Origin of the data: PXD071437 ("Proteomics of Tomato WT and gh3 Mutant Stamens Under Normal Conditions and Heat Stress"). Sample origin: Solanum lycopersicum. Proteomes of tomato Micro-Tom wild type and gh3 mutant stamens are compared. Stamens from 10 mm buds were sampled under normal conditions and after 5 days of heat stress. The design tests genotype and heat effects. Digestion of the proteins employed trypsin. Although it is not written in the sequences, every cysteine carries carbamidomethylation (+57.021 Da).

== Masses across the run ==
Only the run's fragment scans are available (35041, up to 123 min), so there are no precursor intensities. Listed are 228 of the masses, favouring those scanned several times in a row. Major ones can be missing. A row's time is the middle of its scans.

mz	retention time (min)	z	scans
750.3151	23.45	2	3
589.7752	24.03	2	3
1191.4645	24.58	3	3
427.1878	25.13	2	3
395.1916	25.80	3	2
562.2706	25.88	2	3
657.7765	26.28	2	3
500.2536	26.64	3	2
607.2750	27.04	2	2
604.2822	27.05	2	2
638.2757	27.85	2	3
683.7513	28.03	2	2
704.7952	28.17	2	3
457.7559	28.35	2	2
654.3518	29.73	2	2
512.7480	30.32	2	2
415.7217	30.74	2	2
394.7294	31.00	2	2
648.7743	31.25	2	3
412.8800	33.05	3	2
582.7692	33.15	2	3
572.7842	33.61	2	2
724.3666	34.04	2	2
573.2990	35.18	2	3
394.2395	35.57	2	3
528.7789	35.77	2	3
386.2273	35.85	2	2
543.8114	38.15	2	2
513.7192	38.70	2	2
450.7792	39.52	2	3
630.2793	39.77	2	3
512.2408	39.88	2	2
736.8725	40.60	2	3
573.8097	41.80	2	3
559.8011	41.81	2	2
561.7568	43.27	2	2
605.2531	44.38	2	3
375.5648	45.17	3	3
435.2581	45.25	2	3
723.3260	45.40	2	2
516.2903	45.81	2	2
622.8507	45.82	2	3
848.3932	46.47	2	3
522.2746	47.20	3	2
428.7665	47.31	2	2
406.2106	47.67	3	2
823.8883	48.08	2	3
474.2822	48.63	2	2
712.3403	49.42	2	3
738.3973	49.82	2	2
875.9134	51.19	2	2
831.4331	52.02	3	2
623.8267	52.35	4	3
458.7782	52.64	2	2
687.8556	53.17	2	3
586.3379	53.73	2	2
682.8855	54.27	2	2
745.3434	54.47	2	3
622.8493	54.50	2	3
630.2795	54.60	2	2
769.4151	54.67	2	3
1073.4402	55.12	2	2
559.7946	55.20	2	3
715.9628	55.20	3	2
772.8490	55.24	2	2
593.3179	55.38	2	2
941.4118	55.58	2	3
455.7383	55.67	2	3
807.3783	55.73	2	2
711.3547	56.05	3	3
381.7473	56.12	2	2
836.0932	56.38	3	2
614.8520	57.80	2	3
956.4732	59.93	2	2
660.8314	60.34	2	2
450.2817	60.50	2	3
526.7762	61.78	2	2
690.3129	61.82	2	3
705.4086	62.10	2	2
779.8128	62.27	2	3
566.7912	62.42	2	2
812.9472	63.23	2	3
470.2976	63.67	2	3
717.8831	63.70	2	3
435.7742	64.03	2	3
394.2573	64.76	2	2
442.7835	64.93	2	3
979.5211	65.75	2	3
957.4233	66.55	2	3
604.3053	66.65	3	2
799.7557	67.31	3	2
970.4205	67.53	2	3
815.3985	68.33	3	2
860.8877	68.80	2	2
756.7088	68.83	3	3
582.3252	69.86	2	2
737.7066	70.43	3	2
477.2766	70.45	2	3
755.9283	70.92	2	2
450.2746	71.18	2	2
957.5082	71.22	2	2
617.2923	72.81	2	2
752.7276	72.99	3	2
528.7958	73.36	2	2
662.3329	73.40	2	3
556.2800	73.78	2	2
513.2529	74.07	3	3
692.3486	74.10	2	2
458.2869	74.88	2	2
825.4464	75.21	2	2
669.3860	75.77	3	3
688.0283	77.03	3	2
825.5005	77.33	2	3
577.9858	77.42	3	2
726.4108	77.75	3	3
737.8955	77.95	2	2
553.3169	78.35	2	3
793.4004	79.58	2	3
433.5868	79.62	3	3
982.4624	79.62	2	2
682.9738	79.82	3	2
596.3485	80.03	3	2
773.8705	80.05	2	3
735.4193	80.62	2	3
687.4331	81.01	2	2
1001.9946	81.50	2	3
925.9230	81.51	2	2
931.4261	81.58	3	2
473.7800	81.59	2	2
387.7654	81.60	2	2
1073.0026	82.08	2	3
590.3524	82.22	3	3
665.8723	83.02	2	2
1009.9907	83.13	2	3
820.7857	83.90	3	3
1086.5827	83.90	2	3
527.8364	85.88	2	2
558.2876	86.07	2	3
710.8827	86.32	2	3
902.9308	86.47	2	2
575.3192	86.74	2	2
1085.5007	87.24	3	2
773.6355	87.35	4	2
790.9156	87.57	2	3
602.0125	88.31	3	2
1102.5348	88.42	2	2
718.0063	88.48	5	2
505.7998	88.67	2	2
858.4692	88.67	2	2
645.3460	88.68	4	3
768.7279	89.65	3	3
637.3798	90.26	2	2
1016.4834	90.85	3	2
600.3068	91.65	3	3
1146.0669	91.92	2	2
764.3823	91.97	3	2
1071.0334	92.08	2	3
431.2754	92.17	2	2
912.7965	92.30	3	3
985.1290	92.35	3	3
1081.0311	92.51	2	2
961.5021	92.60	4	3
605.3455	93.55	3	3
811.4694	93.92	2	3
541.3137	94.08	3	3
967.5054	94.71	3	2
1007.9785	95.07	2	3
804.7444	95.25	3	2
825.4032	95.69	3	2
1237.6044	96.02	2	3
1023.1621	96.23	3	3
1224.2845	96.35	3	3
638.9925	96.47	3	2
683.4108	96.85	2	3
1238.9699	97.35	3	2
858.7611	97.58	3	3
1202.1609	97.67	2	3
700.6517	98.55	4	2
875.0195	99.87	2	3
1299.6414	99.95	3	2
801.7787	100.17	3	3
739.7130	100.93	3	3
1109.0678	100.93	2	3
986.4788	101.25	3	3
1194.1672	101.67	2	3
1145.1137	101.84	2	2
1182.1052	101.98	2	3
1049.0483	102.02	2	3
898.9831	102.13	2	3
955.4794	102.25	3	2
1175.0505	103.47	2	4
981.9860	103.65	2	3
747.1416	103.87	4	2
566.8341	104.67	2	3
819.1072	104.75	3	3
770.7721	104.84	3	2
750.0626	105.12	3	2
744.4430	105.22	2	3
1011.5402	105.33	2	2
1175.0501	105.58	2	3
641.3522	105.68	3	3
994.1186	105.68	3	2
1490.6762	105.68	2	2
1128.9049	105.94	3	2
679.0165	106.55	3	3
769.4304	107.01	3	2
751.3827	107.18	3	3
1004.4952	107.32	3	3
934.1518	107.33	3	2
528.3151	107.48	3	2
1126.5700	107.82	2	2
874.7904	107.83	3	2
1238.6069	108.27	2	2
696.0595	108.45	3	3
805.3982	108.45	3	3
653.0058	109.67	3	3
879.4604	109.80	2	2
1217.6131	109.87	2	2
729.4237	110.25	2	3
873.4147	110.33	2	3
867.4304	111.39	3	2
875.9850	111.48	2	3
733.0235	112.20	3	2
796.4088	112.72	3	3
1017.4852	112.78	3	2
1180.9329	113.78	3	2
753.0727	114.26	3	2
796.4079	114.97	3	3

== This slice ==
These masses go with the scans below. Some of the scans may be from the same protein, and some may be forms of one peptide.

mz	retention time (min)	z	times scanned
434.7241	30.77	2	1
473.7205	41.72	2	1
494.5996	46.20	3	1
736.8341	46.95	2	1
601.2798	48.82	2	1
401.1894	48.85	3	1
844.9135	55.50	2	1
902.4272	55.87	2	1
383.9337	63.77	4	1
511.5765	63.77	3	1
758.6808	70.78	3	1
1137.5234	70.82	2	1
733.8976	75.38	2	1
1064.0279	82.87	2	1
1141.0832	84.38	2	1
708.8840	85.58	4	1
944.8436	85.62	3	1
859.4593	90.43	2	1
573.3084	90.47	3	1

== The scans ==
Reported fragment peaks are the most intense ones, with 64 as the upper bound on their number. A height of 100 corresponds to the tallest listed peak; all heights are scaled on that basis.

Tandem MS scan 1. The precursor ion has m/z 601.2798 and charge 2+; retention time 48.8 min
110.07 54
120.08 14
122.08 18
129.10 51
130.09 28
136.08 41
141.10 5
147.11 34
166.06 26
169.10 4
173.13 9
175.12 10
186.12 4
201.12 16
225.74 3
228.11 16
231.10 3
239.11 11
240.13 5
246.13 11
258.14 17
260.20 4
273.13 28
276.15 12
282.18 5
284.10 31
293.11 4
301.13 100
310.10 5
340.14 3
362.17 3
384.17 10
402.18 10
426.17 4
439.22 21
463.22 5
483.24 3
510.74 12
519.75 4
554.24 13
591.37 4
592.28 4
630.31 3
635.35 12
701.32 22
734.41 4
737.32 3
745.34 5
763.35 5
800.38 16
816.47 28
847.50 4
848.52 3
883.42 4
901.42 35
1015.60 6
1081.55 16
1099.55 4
Interpretation: YHTVFDYEK
Assignment confidence: 99%
Marked peaks: y(1) +K (147.11) | y(2) +E (276.15) | y(3) +Y (439.22) | y(4) +D (554.24) | y(5) +F (701.32) | y(6) +V (800.38) | y(7) +T (901.42) | y(8)++ +H (519.75) | b(2) +YH (301.13) | b(3) +T (402.18) | b(6) +VFD (763.35) | y(1)-H2O (129.10) | y(1)-NH3 (130.09) | y(2)-H2O (258.14) | y(7)-H2O (883.42) | y(8)-H2O++ (510.74) | b(3)-H2O (384.17) | b(4)-H2O (483.24) | b(5)-H2O (630.31) | b(6)-H2O (745.34) | a(2) (273.13) | precursor-H2O++ (592.28) | int(TV-CO) (173.13) | int(TV) (201.12) | int(HT) (239.11) | int(YE) (293.11) | int(VFD) (362.17) | int(FDY) (426.17) | int(TVFD) (463.22) | imm(H) (110.07) | imm(F) (120.08) | imm(Y) (136.08)

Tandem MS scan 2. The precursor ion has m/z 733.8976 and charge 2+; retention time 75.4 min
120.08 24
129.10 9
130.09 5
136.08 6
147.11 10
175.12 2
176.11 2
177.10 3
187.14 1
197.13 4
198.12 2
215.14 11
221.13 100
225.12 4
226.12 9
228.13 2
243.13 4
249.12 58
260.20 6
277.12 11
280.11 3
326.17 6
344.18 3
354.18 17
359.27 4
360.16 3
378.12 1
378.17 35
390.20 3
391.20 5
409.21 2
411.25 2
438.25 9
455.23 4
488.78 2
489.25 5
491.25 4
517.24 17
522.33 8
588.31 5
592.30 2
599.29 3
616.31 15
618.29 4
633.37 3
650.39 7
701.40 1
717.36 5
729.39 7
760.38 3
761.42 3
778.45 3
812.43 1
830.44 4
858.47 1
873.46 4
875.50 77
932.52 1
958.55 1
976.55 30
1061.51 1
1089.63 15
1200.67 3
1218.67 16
Interpretation: TFELTPQQYVLK
Assignment confidence: 99%
Marked peaks: y(1) +K (147.11) | y(2) +L (260.20) | y(3) +V (359.27) | y(4) +Y (522.33) | y(5) +Q (650.39) | y(6) +Q (778.45) | y(7) +P (875.50) | y(7)++ (438.25) | y(8) +T (976.55) | y(8)++ (488.78) | y(9) +L (1089.63) | y(10) +E (1218.67) | b(2) +TF (249.12) | b(3) +E (378.17) | b(4) +L (491.25) | b(5) +T (592.30) | y(1)-H2O (129.10) | y(1)-NH3 (130.09) | y(5)-NH3 (633.37) | y(6)-NH3 (761.42) | y(7)-NH3 (858.47) | y(10)-H2O (1200.67) | b(3)-H2O (360.16) | a(2) (221.13) | int(LT-CO) (187.14) | int(LT-H2O) (197.13) | int(PQ-CO) (198.12) | int(LT) (215.14) | int(EL-H2O) (225.12) | int(PQ) (226.12) | int(EL) (243.13) | int(FE) (277.12) | int(ELT-H2O) (326.17) | int(ELT) (344.18) | int(PQQ) (354.18) | int(FEL) (390.20) | int(QYV) (391.20) | int(TPQQ) (455.23) | int(PQQY) (517.24) | int(PQQYV) (616.31) | int(PQQYVL) (729.39) | imm(F) (120.08) | imm(Y) (136.08)

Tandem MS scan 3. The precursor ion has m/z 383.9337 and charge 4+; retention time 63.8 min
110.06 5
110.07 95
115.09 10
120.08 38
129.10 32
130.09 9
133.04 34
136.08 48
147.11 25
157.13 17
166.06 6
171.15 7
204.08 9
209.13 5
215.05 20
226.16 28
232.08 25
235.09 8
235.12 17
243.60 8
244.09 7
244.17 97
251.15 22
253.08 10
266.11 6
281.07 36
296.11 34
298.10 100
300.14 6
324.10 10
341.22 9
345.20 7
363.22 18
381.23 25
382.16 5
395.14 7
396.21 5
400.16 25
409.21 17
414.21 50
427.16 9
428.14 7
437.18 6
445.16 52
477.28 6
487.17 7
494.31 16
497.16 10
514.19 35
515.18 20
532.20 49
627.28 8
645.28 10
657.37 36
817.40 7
Interpretation: CHFSLACYLHPK
Assignment confidence: 99%
Marked peaks: y(1) +K (147.11) | y(2) +P (244.17) | y(3) +H (381.23) | y(4) +L (494.31) | y(5) +Y (657.37) | y(6) +C (817.40) | y(6)++ (409.21) | b(2) +CH (298.10) | b(3) +F (445.16) | b(4) +S (532.20) | b(5) +L (645.28) | y(1)-H2O (129.10) | y(1)-NH3 (130.09) | y(2)-H2O (226.16) | y(3)-H2O (363.22) | y(4)-NH3 (477.28) | b(3)-H2O (427.16) | b(4)-H2O (514.19) | b(5)-H2O (627.28) | a(1) (133.04) | int(AC-CO) (204.08) | int(AC) (232.08) | int(HP) (235.12) | int(LH) (251.15) | int(CY-CO) (296.11) | int(CY) (324.10) | int(ACY) (395.14) | int(YLH) (414.21) | imm(H) (110.07) | imm(F) (120.08) | imm(Y) (136.08)

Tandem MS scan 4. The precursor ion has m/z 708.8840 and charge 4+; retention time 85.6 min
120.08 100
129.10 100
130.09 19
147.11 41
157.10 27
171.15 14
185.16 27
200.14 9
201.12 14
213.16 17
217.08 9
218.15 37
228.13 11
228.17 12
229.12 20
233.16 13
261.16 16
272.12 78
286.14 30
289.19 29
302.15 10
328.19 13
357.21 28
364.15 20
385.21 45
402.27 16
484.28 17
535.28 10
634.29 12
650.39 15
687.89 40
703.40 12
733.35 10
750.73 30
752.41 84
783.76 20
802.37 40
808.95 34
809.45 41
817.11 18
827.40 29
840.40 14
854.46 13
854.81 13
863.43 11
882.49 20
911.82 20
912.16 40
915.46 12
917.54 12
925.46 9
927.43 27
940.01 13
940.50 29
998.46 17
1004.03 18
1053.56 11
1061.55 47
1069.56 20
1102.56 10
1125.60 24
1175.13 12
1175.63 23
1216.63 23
Interpretation: VGDLVVKDQDFIEATREPGITFLAAK
Assignment confidence: 99%
Marked peaks: y(1) +K (147.11) | y(2) +A (218.15) | y(3) +A (289.19) | y(4) +L (402.27) | y(6) +TF (650.39) | y(9) +PGI (917.54) | y(13)++ (687.89) | y(14)++ +E (752.41) | y(15)++ +I (808.95) | y(16)++ +F (882.49) | y(17)++ +D (940.01) | y(18)++ +Q (1004.03) | y(19)++ +D (1061.55) | y(20)++ +K (1125.60) | y(20)+++ (750.73) | y(21)++ +V (1175.13) | y(21)+++ (783.76) | y(25)+++ (911.82) | b(2) +VG (157.10) | b(3) +D (272.12) | b(4) +L (385.21) | b(5) +V (484.28) | b(10) (1069.56) | b(10)++ (535.28) | b(11) +F (1216.63) | y(1)-NH3 (130.09) | y(2)-H2O (200.14) | y(2)-NH3 (201.12) | b(8)-NH3 (809.45) | a(2) (129.10) | a(4) (357.21) | int(LV-CO) (185.16) | int(LV) (213.16) | int(VK) (228.17) | int(DL) (229.12) | int(FI-CO) (233.16) | int(FI) (261.16) | int(GDL) (286.14) | int(DLV) (328.19) | imm(F) (120.08) | y(25)+++ isotope (912.16) | y(21)++ isotope (1175.63)

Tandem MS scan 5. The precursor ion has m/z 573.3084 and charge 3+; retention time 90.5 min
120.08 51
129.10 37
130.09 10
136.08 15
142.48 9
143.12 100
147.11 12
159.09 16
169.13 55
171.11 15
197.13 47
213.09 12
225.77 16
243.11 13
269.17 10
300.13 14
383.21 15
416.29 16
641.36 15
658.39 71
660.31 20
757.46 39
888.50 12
Interpretation: AVPVWYNMVNQGLVK
Assignment confidence: 90%
Marked peaks: y(1) +K (147.11) | y(4) +GLV (416.29) | y(6) +NQ (658.39) | y(7) +V (757.46) | y(8) +M (888.50) | b(2) +AV (171.11) | y(1)-H2O (129.10) | y(1)-NH3 (130.09) | y(6)-NH3 (641.36) | a(2) (143.12) | int(VP-CO) (169.13) | int(VP) (197.13) | int(NQ) (243.11) | int(NQG) (300.13) | int(PVW) (383.21) | int(PVWYN) (660.31) | imm(Y) (136.08) | imm(W) (159.09)

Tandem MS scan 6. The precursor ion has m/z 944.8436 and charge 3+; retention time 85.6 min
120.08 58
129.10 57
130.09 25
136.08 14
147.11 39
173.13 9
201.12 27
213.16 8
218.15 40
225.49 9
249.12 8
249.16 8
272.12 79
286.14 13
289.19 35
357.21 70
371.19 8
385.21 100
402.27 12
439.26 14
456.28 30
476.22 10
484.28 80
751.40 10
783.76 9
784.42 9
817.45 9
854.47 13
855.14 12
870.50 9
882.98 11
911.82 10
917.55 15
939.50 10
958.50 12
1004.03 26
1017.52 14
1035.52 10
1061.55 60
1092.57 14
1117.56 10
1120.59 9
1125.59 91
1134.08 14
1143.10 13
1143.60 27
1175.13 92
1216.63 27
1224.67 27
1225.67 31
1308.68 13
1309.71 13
The same neutral mass as scan 4, at another charge and at about the same time. Shared peaks include that scan's y(3), y(4), y(9), y(18)++, y(19)++, y(20)++, y(21)++ and y(25)+++.
Interpretation: VGDLVVKDQDFIEATREPGITFLAAK
Assignment confidence: 99%
Marked peaks: y(1) +K (147.11) | y(2) +A (218.15) | y(3) +A (289.19) | y(4) +L (402.27) | y(9) (917.55) | y(18)++ (1004.03) | y(19)++ +D (1061.55) | y(20)++ +K (1125.59) | y(21)++ +V (1175.13) | y(22)++ +V (1224.67) | y(23)+++ +L (854.47) | y(25)+++ +GD (911.82) | b(3) +VGD (272.12) | b(4) +L (385.21) | b(5) +V (484.28) | b(11) (1216.63) | b(17)++ (958.50) | b(19)++ +PG (1035.52) | y(1)-NH3 (130.09) | y(2)-NH3 (201.12) | b(21)-NH3++ (1134.08) | a(2) (129.10) | a(4) (357.21) | a(5) (456.28) | int(LV) (213.16) | int(TF) (249.12) | int(GDL) (286.14) | imm(F) (120.08)

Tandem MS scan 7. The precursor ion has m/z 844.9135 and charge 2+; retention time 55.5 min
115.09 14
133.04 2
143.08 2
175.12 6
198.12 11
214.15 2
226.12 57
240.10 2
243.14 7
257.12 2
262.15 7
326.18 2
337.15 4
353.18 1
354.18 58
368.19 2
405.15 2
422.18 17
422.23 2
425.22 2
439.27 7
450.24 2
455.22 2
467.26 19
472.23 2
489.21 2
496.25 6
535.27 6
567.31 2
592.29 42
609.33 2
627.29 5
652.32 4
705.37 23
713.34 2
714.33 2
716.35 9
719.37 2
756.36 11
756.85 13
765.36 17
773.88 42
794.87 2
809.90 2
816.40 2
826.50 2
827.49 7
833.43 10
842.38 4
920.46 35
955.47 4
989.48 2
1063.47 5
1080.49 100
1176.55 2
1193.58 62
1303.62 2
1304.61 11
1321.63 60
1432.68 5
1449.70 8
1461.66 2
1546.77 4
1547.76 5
Interpretation: AAPQQICSQIGLCSR
Assignment confidence: 99%
Marked peaks: y(1) +R (175.12) | y(2) +S (262.15) | y(3) +C (422.18) | y(4) +L (535.27) | y(5) +G (592.29) | y(6) +I (705.37) | y(7) +Q (833.43) | y(8) +S (920.46) | y(9) +C (1080.49) | y(10) +I (1193.58) | y(11) +Q (1321.63) | y(12) +Q (1449.70) | y(13)++ +P (773.88) | b(2) +AA (143.08) | b(4) +PQ (368.19) | b(5) +Q (496.25) | b(6) +I (609.33) | y(3)-NH3 (405.15) | y(7)-NH3 (816.40) | y(9)-NH3 (1063.47) | y(10)-NH3 (1176.55) | y(11)-H2O (1303.62) | y(11)-NH3 (1304.61) | y(11)-H2O++ (652.32) | y(12)-NH3 (1432.68) | y(12)-H2O++ (716.35) | y(13)-NH3++ (765.36) | a(2) (115.09) | int(PQ-CO) (198.12) | int(PQ) (226.12) | int(QQ) (257.12) | int(PQQ) (354.18) | int(APQQ) (425.22) | int(PQQI) (467.26) | int(QICS) (489.21) | int(PQQIC) (627.29) | int(PQQICS) (714.33) | imm(C(cam)) (133.04)

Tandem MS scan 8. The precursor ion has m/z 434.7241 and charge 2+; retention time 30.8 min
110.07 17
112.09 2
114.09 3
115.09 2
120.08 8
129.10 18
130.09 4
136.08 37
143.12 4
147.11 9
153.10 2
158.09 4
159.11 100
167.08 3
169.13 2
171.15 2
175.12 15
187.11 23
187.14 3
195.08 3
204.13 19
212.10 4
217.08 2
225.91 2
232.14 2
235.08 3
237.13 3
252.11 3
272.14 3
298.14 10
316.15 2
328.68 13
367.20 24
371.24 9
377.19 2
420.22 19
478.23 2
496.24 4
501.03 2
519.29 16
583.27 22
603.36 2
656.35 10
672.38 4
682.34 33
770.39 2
Interpretation: SVVSEYGK
Assignment confidence: 99%
Marked peaks: y(1) +K (147.11) | y(2) +G (204.13) | y(3) +Y (367.20) | y(4) +E (496.24) | y(5) +S (583.27) | y(6) +V (682.34) | b(2) +SV (187.11) | y(1)-H2O (129.10) | y(1)-NH3 (130.09) | y(4)-H2O (478.23) | a(2) (159.11) | int(SE) (217.08) | imm(Y) (136.08)

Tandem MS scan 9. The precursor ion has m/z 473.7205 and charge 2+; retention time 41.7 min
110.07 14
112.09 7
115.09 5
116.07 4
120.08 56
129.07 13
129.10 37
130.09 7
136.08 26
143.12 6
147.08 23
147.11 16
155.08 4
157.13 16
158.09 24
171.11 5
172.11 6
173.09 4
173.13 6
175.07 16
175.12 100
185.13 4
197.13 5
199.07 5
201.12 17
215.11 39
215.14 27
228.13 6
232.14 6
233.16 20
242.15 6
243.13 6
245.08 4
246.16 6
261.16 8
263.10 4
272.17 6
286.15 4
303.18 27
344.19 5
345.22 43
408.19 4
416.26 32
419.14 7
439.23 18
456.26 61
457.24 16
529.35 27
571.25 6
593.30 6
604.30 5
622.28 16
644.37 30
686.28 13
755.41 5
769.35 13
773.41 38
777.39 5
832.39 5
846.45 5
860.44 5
Interpretation: IFDYM(ox)NK
Assignment confidence: 98%
Marked peaks: y(1) +K (147.11) | y(3) +M(ox)N (408.19) | y(4) +Y (571.25) | b(2) +IF (261.16) | b(5) +DYM(ox) (686.28) | y(1)-H2O (129.10) | y(1)-NH3 (130.09) | y(3)-CH4SO (344.19) | y(5)-CH4SO (622.28) | a(2) (233.16) | imm(F) (120.08) | imm(Y) (136.08)

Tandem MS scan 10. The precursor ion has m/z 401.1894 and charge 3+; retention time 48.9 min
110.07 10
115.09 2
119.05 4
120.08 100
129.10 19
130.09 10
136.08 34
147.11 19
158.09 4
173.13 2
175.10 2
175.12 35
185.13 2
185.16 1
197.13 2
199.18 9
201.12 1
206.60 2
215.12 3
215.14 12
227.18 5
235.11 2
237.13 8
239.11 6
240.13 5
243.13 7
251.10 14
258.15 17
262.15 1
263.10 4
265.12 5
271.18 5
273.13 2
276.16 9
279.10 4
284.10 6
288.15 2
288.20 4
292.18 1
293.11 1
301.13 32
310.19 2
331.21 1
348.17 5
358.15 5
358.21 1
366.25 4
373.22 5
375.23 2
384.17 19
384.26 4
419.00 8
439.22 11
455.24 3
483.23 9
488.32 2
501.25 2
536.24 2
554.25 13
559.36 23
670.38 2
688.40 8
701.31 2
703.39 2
The same neutral mass as scan 1, at another charge and at about the same time. Recurring here: that scan's b(2), y(1), y(2), y(3), y(4) and y(5).
Interpretation: YHTVFDYEK
Assignment confidence: 99%
Marked peaks: y(1) +K (147.11) | y(2) +E (276.16) | y(3) +Y (439.22) | y(4) +D (554.25) | y(5) +F (701.31) | b(2) +YH (301.13) | b(4) +TV (501.25) | y(1)-H2O (129.10) | y(1)-NH3 (130.09) | y(2)-H2O (258.15) | y(4)-H2O (536.24) | b(3)-H2O (384.17) | b(4)-H2O (483.23) | a(2) (273.13) | int(TV-CO) (173.13) | int(TV) (201.12) | int(FD-CO) (235.11) | int(HT) (239.11) | int(DY-CO) (251.10) | int(FD) (263.10) | int(YE-CO) (265.12) | int(DY) (279.10) | int(YE) (293.11) | imm(H) (110.07) | imm(F) (120.08) | imm(Y) (136.08)

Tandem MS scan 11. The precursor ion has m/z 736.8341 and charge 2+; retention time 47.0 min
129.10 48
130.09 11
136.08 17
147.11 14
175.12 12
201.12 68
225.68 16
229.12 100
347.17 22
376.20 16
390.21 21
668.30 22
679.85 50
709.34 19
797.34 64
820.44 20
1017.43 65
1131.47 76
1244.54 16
Interpretation: VEINGYEEYSNR
Assignment confidence: 99%
Marked peaks: y(1) +R (175.12) | y(3) +SN (376.20) | y(5) +EY (668.30) | y(6) +E (797.34) | y(8) +GY (1017.43) | y(9) +N (1131.47) | b(2) +VE (229.12) | a(2) (201.12) | imm(Y) (136.08)

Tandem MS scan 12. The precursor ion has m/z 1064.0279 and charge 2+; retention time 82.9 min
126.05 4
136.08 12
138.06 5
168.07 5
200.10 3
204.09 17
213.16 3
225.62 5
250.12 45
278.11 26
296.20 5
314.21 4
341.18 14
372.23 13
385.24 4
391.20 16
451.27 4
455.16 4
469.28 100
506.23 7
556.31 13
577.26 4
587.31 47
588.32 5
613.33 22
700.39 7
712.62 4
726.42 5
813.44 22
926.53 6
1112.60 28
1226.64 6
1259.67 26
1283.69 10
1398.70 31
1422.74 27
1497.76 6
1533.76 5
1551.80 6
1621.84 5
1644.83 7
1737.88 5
Interpretation: NYLDAQYFGEISIGSPPQK
Assignment confidence: 99%
Marked peaks: y(3) +PQK (372.23) | y(4) +P (469.28) | y(5) +S (556.31) | y(6) +G (613.33) | y(7) +I (726.42) | y(8) +S (813.44) | y(9) +I (926.53) | y(11) +GE (1112.60) | y(12) +F (1259.67) | y(13) +Y (1422.74) | y(15) +AQ (1621.84) | b(2) +NY (278.11) | b(3) +L (391.20) | b(4) +D (506.23) | b(5) +A (577.26) | y(4)-H2O (451.27) | y(14)-NH3 (1533.76) | a(2) (250.12) | int(AQ) (200.10) | imm(Y) (136.08)
Probable second peptide in the scan: VLTVAFVDGGQAGNVIPESVR, charge 2, m/z 1064.58; its peaks: b(2) (213.16) | b(3) (314.21) | y(5) (587.31) | y(14) (1398.70) | y(15) (1497.76) | y(16) (1644.83)

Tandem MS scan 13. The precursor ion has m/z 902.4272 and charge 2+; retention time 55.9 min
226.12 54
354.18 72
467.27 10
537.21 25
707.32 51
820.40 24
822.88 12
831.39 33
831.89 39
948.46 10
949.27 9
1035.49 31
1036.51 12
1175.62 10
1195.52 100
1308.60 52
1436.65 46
Against scan 7, this peptide measures about 115.03 Da heavier. Shifted by that mass: that scan's y(3) to 537.21 (y(4) here), y(5) to 707.32 (y(6) here), y(6) to 820.40 (y(7) here), y(7) to 948.46 (y(8) here), y(8) to 1035.49 (y(9) here).
Interpretation: AAPQQICSQIGLCSRD
Assignment confidence: 99%
Marked peaks: y(4) (537.21) | y(6) +GL (707.32) | y(7) +I (820.40) | y(8) +Q (948.46) | y(9) +S (1035.49) | y(10) +C (1195.52) | y(11) +I (1308.60) | y(12) +Q (1436.65) | y(14)++ +PQ (831.39) | y(14)-NH3++ (822.88) | int(PQ) (226.12) | int(PQQ) (354.18) | int(PQQI) (467.27) | y(14)++ isotope (831.89)

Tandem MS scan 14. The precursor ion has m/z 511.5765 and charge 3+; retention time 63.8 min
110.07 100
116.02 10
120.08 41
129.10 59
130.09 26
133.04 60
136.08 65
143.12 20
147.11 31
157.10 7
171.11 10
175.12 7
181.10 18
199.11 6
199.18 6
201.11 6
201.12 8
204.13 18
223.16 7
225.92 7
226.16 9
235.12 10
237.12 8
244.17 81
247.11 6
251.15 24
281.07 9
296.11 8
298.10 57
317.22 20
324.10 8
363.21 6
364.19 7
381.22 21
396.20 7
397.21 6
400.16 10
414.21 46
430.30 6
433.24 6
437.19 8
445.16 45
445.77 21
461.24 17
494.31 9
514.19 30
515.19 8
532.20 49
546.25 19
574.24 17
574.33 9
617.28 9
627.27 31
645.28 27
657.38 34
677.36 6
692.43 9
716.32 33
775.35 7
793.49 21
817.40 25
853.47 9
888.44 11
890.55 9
Same neutral mass as scan 3, in a different charge state and at about the same time. The peaks in common include that scan's b(4), b(5), y(1), y(2), y(3), y(4), y(5) and y(6).
Interpretation: CHFSLACYLHPK
Assignment confidence: 99%
Marked peaks: y(1) +K (147.11) | y(2) +P (244.17) | y(3) +H (381.22) | y(4) +L (494.31) | y(5) +Y (657.38) | y(6) +C (817.40) | y(7) +A (888.44) | b(2) +CH (298.10) | b(3) +F (445.16) | b(4) +S (532.20) | b(5) +L (645.28) | b(6) +A (716.32) | y(1)-H2O (129.10) | y(1)-NH3 (130.09) | y(2)-H2O (226.16) | y(3)-H2O (363.21) | b(4)-H2O (514.19) | b(5)-H2O (627.27) | a(1) (133.04) | a(5) (617.28) | int(SL) (201.12) | int(LH-CO) (223.16) | int(HP) (235.12) | int(LH) (251.15) | int(CY-CO) (296.11) | int(CY) (324.10) | int(YLH) (414.21) | int(CYL) (437.19) | int(CYLH) (574.24) | imm(H) (110.07) | imm(F) (120.08) | imm(Y) (136.08)

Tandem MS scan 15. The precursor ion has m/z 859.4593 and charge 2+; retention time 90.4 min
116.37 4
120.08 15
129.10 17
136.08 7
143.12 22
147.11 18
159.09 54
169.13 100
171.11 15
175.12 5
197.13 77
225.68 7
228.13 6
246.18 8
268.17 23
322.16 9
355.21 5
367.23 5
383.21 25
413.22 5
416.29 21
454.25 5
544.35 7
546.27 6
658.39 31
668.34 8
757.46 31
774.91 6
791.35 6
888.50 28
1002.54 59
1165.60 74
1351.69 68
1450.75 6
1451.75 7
Same neutral mass as scan 5, at another charge and at about the same time. The peaks in common include that scan's b(2), y(1), y(4), y(6), y(7) and y(8).
Interpretation: AVPVWYNMVNQGLVK
Assignment confidence: 99%
Marked peaks: y(1) +K (147.11) | y(2) +V (246.18) | y(4) +GL (416.29) | y(5) +Q (544.35) | y(6) +N (658.39) | y(7) +V (757.46) | y(8) +M (888.50) | y(9) +N (1002.54) | y(10) +Y (1165.60) | y(11) +W (1351.69) | y(12) +V (1450.75) | b(2) +AV (171.11) | b(3) +P (268.17) | b(4) +V (367.23) | y(1)-H2O (129.10) | a(2) (143.12) | int(VP-CO) (169.13) | int(VP) (197.13) | int(PVW) (383.21) | int(PVWY) (546.27) | int(PVWYNM) (791.35) | imm(Y) (136.08) | imm(W) (159.09) | y(12) isotope (1451.75)

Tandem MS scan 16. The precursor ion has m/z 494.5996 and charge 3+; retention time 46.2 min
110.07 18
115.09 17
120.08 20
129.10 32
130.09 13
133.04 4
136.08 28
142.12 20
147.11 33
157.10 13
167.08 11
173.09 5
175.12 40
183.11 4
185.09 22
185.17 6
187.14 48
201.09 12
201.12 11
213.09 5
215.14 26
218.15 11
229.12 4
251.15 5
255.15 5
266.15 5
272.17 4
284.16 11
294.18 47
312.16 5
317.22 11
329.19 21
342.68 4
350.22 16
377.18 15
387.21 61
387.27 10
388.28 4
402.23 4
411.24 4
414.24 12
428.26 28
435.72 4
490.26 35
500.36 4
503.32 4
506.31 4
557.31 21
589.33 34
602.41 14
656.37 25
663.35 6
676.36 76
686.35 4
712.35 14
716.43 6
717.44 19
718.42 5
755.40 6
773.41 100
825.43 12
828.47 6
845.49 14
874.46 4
Interpretation: VLHVGPDTCSVVAK
Assignment confidence: 90%
Marked peaks: y(1) +K (147.11) | y(2) +A (218.15) | y(3) +V (317.22) | y(5) +SV (503.32) | y(6) +C (663.35) | b(3) +VLH (350.22) | b(5) +VG (506.31) | y(1)-H2O (129.10) | y(1)-NH3 (130.09) | y(2)-NH3 (201.12) | a(2) (185.17) | imm(H) (110.07) | imm(C(cam)) (133.04)
Probable second peptide in the scan: KHPDAYIVEVGPR, charge 3, m/z 494.27; its peaks: y(1) (175.12) | y(2) (272.17) | y(3) (329.19) | y(4) (428.26) | y(5) (557.31) | y(6) (656.37) | b(7) (825.43)

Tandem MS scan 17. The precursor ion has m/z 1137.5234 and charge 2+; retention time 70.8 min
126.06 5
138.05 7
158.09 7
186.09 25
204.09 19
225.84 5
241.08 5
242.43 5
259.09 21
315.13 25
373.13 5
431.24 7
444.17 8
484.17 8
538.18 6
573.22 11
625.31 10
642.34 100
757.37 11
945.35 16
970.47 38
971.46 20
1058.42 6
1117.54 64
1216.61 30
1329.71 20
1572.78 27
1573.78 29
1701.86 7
Interpretation: NAEEEEGGELVFGGVDPNHFK
Assignment confidence: 99%
Marked peaks: y(3) +HFK (431.24) | y(5) +PN (642.34) | y(6) +D (757.37) | y(9) +GGV (970.47) | y(10) +F (1117.54) | y(11) +V (1216.61) | y(12) +L (1329.71) | y(15) +GGE (1572.78) | b(2) +NA (186.09) | b(3) +E (315.13) | b(4) +E (444.17) | b(5) +E (573.22) | b(9) (945.35) | y(5)-NH3 (625.31) | y(18)-H2O++ (971.46) | a(2) (158.09) | int(EE-H2O) (241.08) | int(EE) (259.09) | int(EEGG) (373.13) | y(15) isotope (1573.78)

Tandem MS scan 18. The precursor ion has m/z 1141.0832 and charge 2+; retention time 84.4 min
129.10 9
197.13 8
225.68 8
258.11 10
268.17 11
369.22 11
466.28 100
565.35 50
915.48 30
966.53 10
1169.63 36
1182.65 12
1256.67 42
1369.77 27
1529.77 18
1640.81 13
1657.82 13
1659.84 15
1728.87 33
Interpretation: VGEAPVAQCISGFTALDVPPPR
Assignment confidence: 90%
Marked peaks: y(3) +PPR (369.22) | y(4) +P (466.28) | y(5) +V (565.35) | y(11) (1169.63) | y(12) +S (1256.67) | y(13) +I (1369.77) | y(14) +C (1529.77) | y(15) +Q (1657.82) | y(16) +A (1728.87) | y(15)-NH3 (1640.81) | a(2) (129.10) | int(PV) (197.13) | int(GEA) (258.11) | int(APV) (268.17)

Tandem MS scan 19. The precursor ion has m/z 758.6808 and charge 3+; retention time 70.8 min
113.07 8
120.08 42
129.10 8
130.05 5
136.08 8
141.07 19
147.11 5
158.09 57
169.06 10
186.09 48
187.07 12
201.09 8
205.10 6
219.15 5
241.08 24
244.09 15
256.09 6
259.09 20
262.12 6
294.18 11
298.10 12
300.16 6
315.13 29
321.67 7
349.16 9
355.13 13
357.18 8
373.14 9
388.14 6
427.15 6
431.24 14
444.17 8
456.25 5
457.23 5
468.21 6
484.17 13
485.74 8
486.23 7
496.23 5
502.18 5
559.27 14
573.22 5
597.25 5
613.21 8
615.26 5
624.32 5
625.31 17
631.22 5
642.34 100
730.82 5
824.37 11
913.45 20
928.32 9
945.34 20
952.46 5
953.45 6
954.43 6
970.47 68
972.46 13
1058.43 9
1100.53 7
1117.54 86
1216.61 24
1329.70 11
Same neutral mass as scan 17, at another charge and at about the same time. The peaks in common include scan 17's b(5), b(9), y(3), y(5), y(9), y(10), y(11) and y(12).
Interpretation: NAEEEEGGELVFGGVDPNHFK
Assignment confidence: 99%
Marked peaks: y(1) +K (147.11) | y(2) +F (294.18) | y(3) +H (431.24) | y(5) +PN (642.34) | y(5)++ (321.67) | y(8) +GVD (913.45) | y(8)++ (457.23) | y(9) +G (970.47) | y(9)++ (485.74) | y(10) +F (1117.54) | y(10)++ (559.27) | y(11) +V (1216.61) | y(12) +L (1329.70) | b(2) +NA (186.09) | b(3) +E (315.13) | b(4) +E (444.17) | b(5) +E (573.22) | b(9) (945.34) | b(10) +L (1058.43) | y(1)-H2O (129.10) | y(5)-NH3 (625.31) | y(9)-H2O (952.46) | y(9)-NH3 (953.45) | b(2)-NH3 (169.06) | b(3)-NH3 (298.10) | b(4)-NH3 (427.15) | b(9)-NH3 (928.32) | a(2) (158.09) | int(EG) (187.07) | int(AE) (201.09) | int(FG) (205.10) | int(EE-H2O) (241.08) | int(EGG) (244.09) | int(EE) (259.09) | int(FGG) (262.12) | int(GEL) (300.16) | int(PNH) (349.16) | int(GGEL) (357.18) | int(EEGG) (373.14) | int(EEE) (388.14) | int(PNHF) (496.23) | imm(F) (120.08)

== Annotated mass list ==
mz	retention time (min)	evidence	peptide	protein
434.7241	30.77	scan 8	SVVSEYGK	Aspartic proteinase (A0A3Q7HDP5)
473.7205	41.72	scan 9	IFDYM(ox)NK	Aspartic proteinase (A0A3Q7HDP5)
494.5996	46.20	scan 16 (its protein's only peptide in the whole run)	VLHVGPDTCSVVAK	Methyltransferase type 11 domain-containing protein (A0A3Q7G9L1) (rests on one peptide)
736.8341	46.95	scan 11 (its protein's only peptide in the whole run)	VEINGYEEYSNR	Glycoside hydrolase family 31 N-terminal domain-containing protein (A0A3Q7IM70) (rests on one peptide)
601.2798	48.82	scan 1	YHTVFDYEK	Aspartic proteinase (A0A3Q7HDP5)
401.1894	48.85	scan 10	YHTVFDYEK	Aspartic proteinase (A0A3Q7HDP5)
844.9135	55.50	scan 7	AAPQQICSQIGLCSR	Aspartic proteinase (A0A3Q7HDP5)
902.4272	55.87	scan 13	AAPQQICSQIGLCSRD	Aspartic proteinase (A0A3Q7HDP5)
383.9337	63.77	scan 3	CHFSLACYLHPK	Aspartic proteinase (A0A3Q7HDP5)
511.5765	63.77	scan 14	CHFSLACYLHPK	Aspartic proteinase (A0A3Q7HDP5)
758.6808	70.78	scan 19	NAEEEEGGELVFGGVDPNHFK	Aspartic proteinase (A0A3Q7HDP5)
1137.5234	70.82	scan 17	NAEEEEGGELVFGGVDPNHFK	Aspartic proteinase (A0A3Q7HDP5)
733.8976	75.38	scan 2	TFELTPQQYVLK	Aspartic proteinase (A0A3Q7HDP5)
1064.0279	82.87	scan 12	NYLDAQYFGEISIGSPPQK	Aspartic proteinase (A0A3Q7HDP5)
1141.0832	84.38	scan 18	VGEAPVAQCISGFTALDVPPPR	Aspartic proteinase (A0A3Q7HDP5)
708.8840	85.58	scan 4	VGDLVVKDQDFIEATREPGITFLAAK	Aspartic proteinase (A0A3Q7HDP5)
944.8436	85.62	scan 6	VGDLVVKDQDFIEATREPGITFLAAK	Aspartic proteinase (A0A3Q7HDP5)
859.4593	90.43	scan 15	AVPVWYNMVNQGLVK	Aspartic proteinase (A0A3Q7HDP5)
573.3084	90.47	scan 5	AVPVWYNMVNQGLVK	Aspartic proteinase (A0A3Q7HDP5)

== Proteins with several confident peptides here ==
- Scans 1, 2, 3, 4, 5, 6, 7, 8, 9, 10, 12, 13, 14, 15, 17, 18 and 19: 12 peptides of Aspartic proteinase (LOC101258673, A0A3Q7HDP5). These scans cover residues 79-97, 116-127, 163-188, 205-219, 230-250, 322-329, 339-354, 405-411, 444-477 and 491-499 of its 508 residues.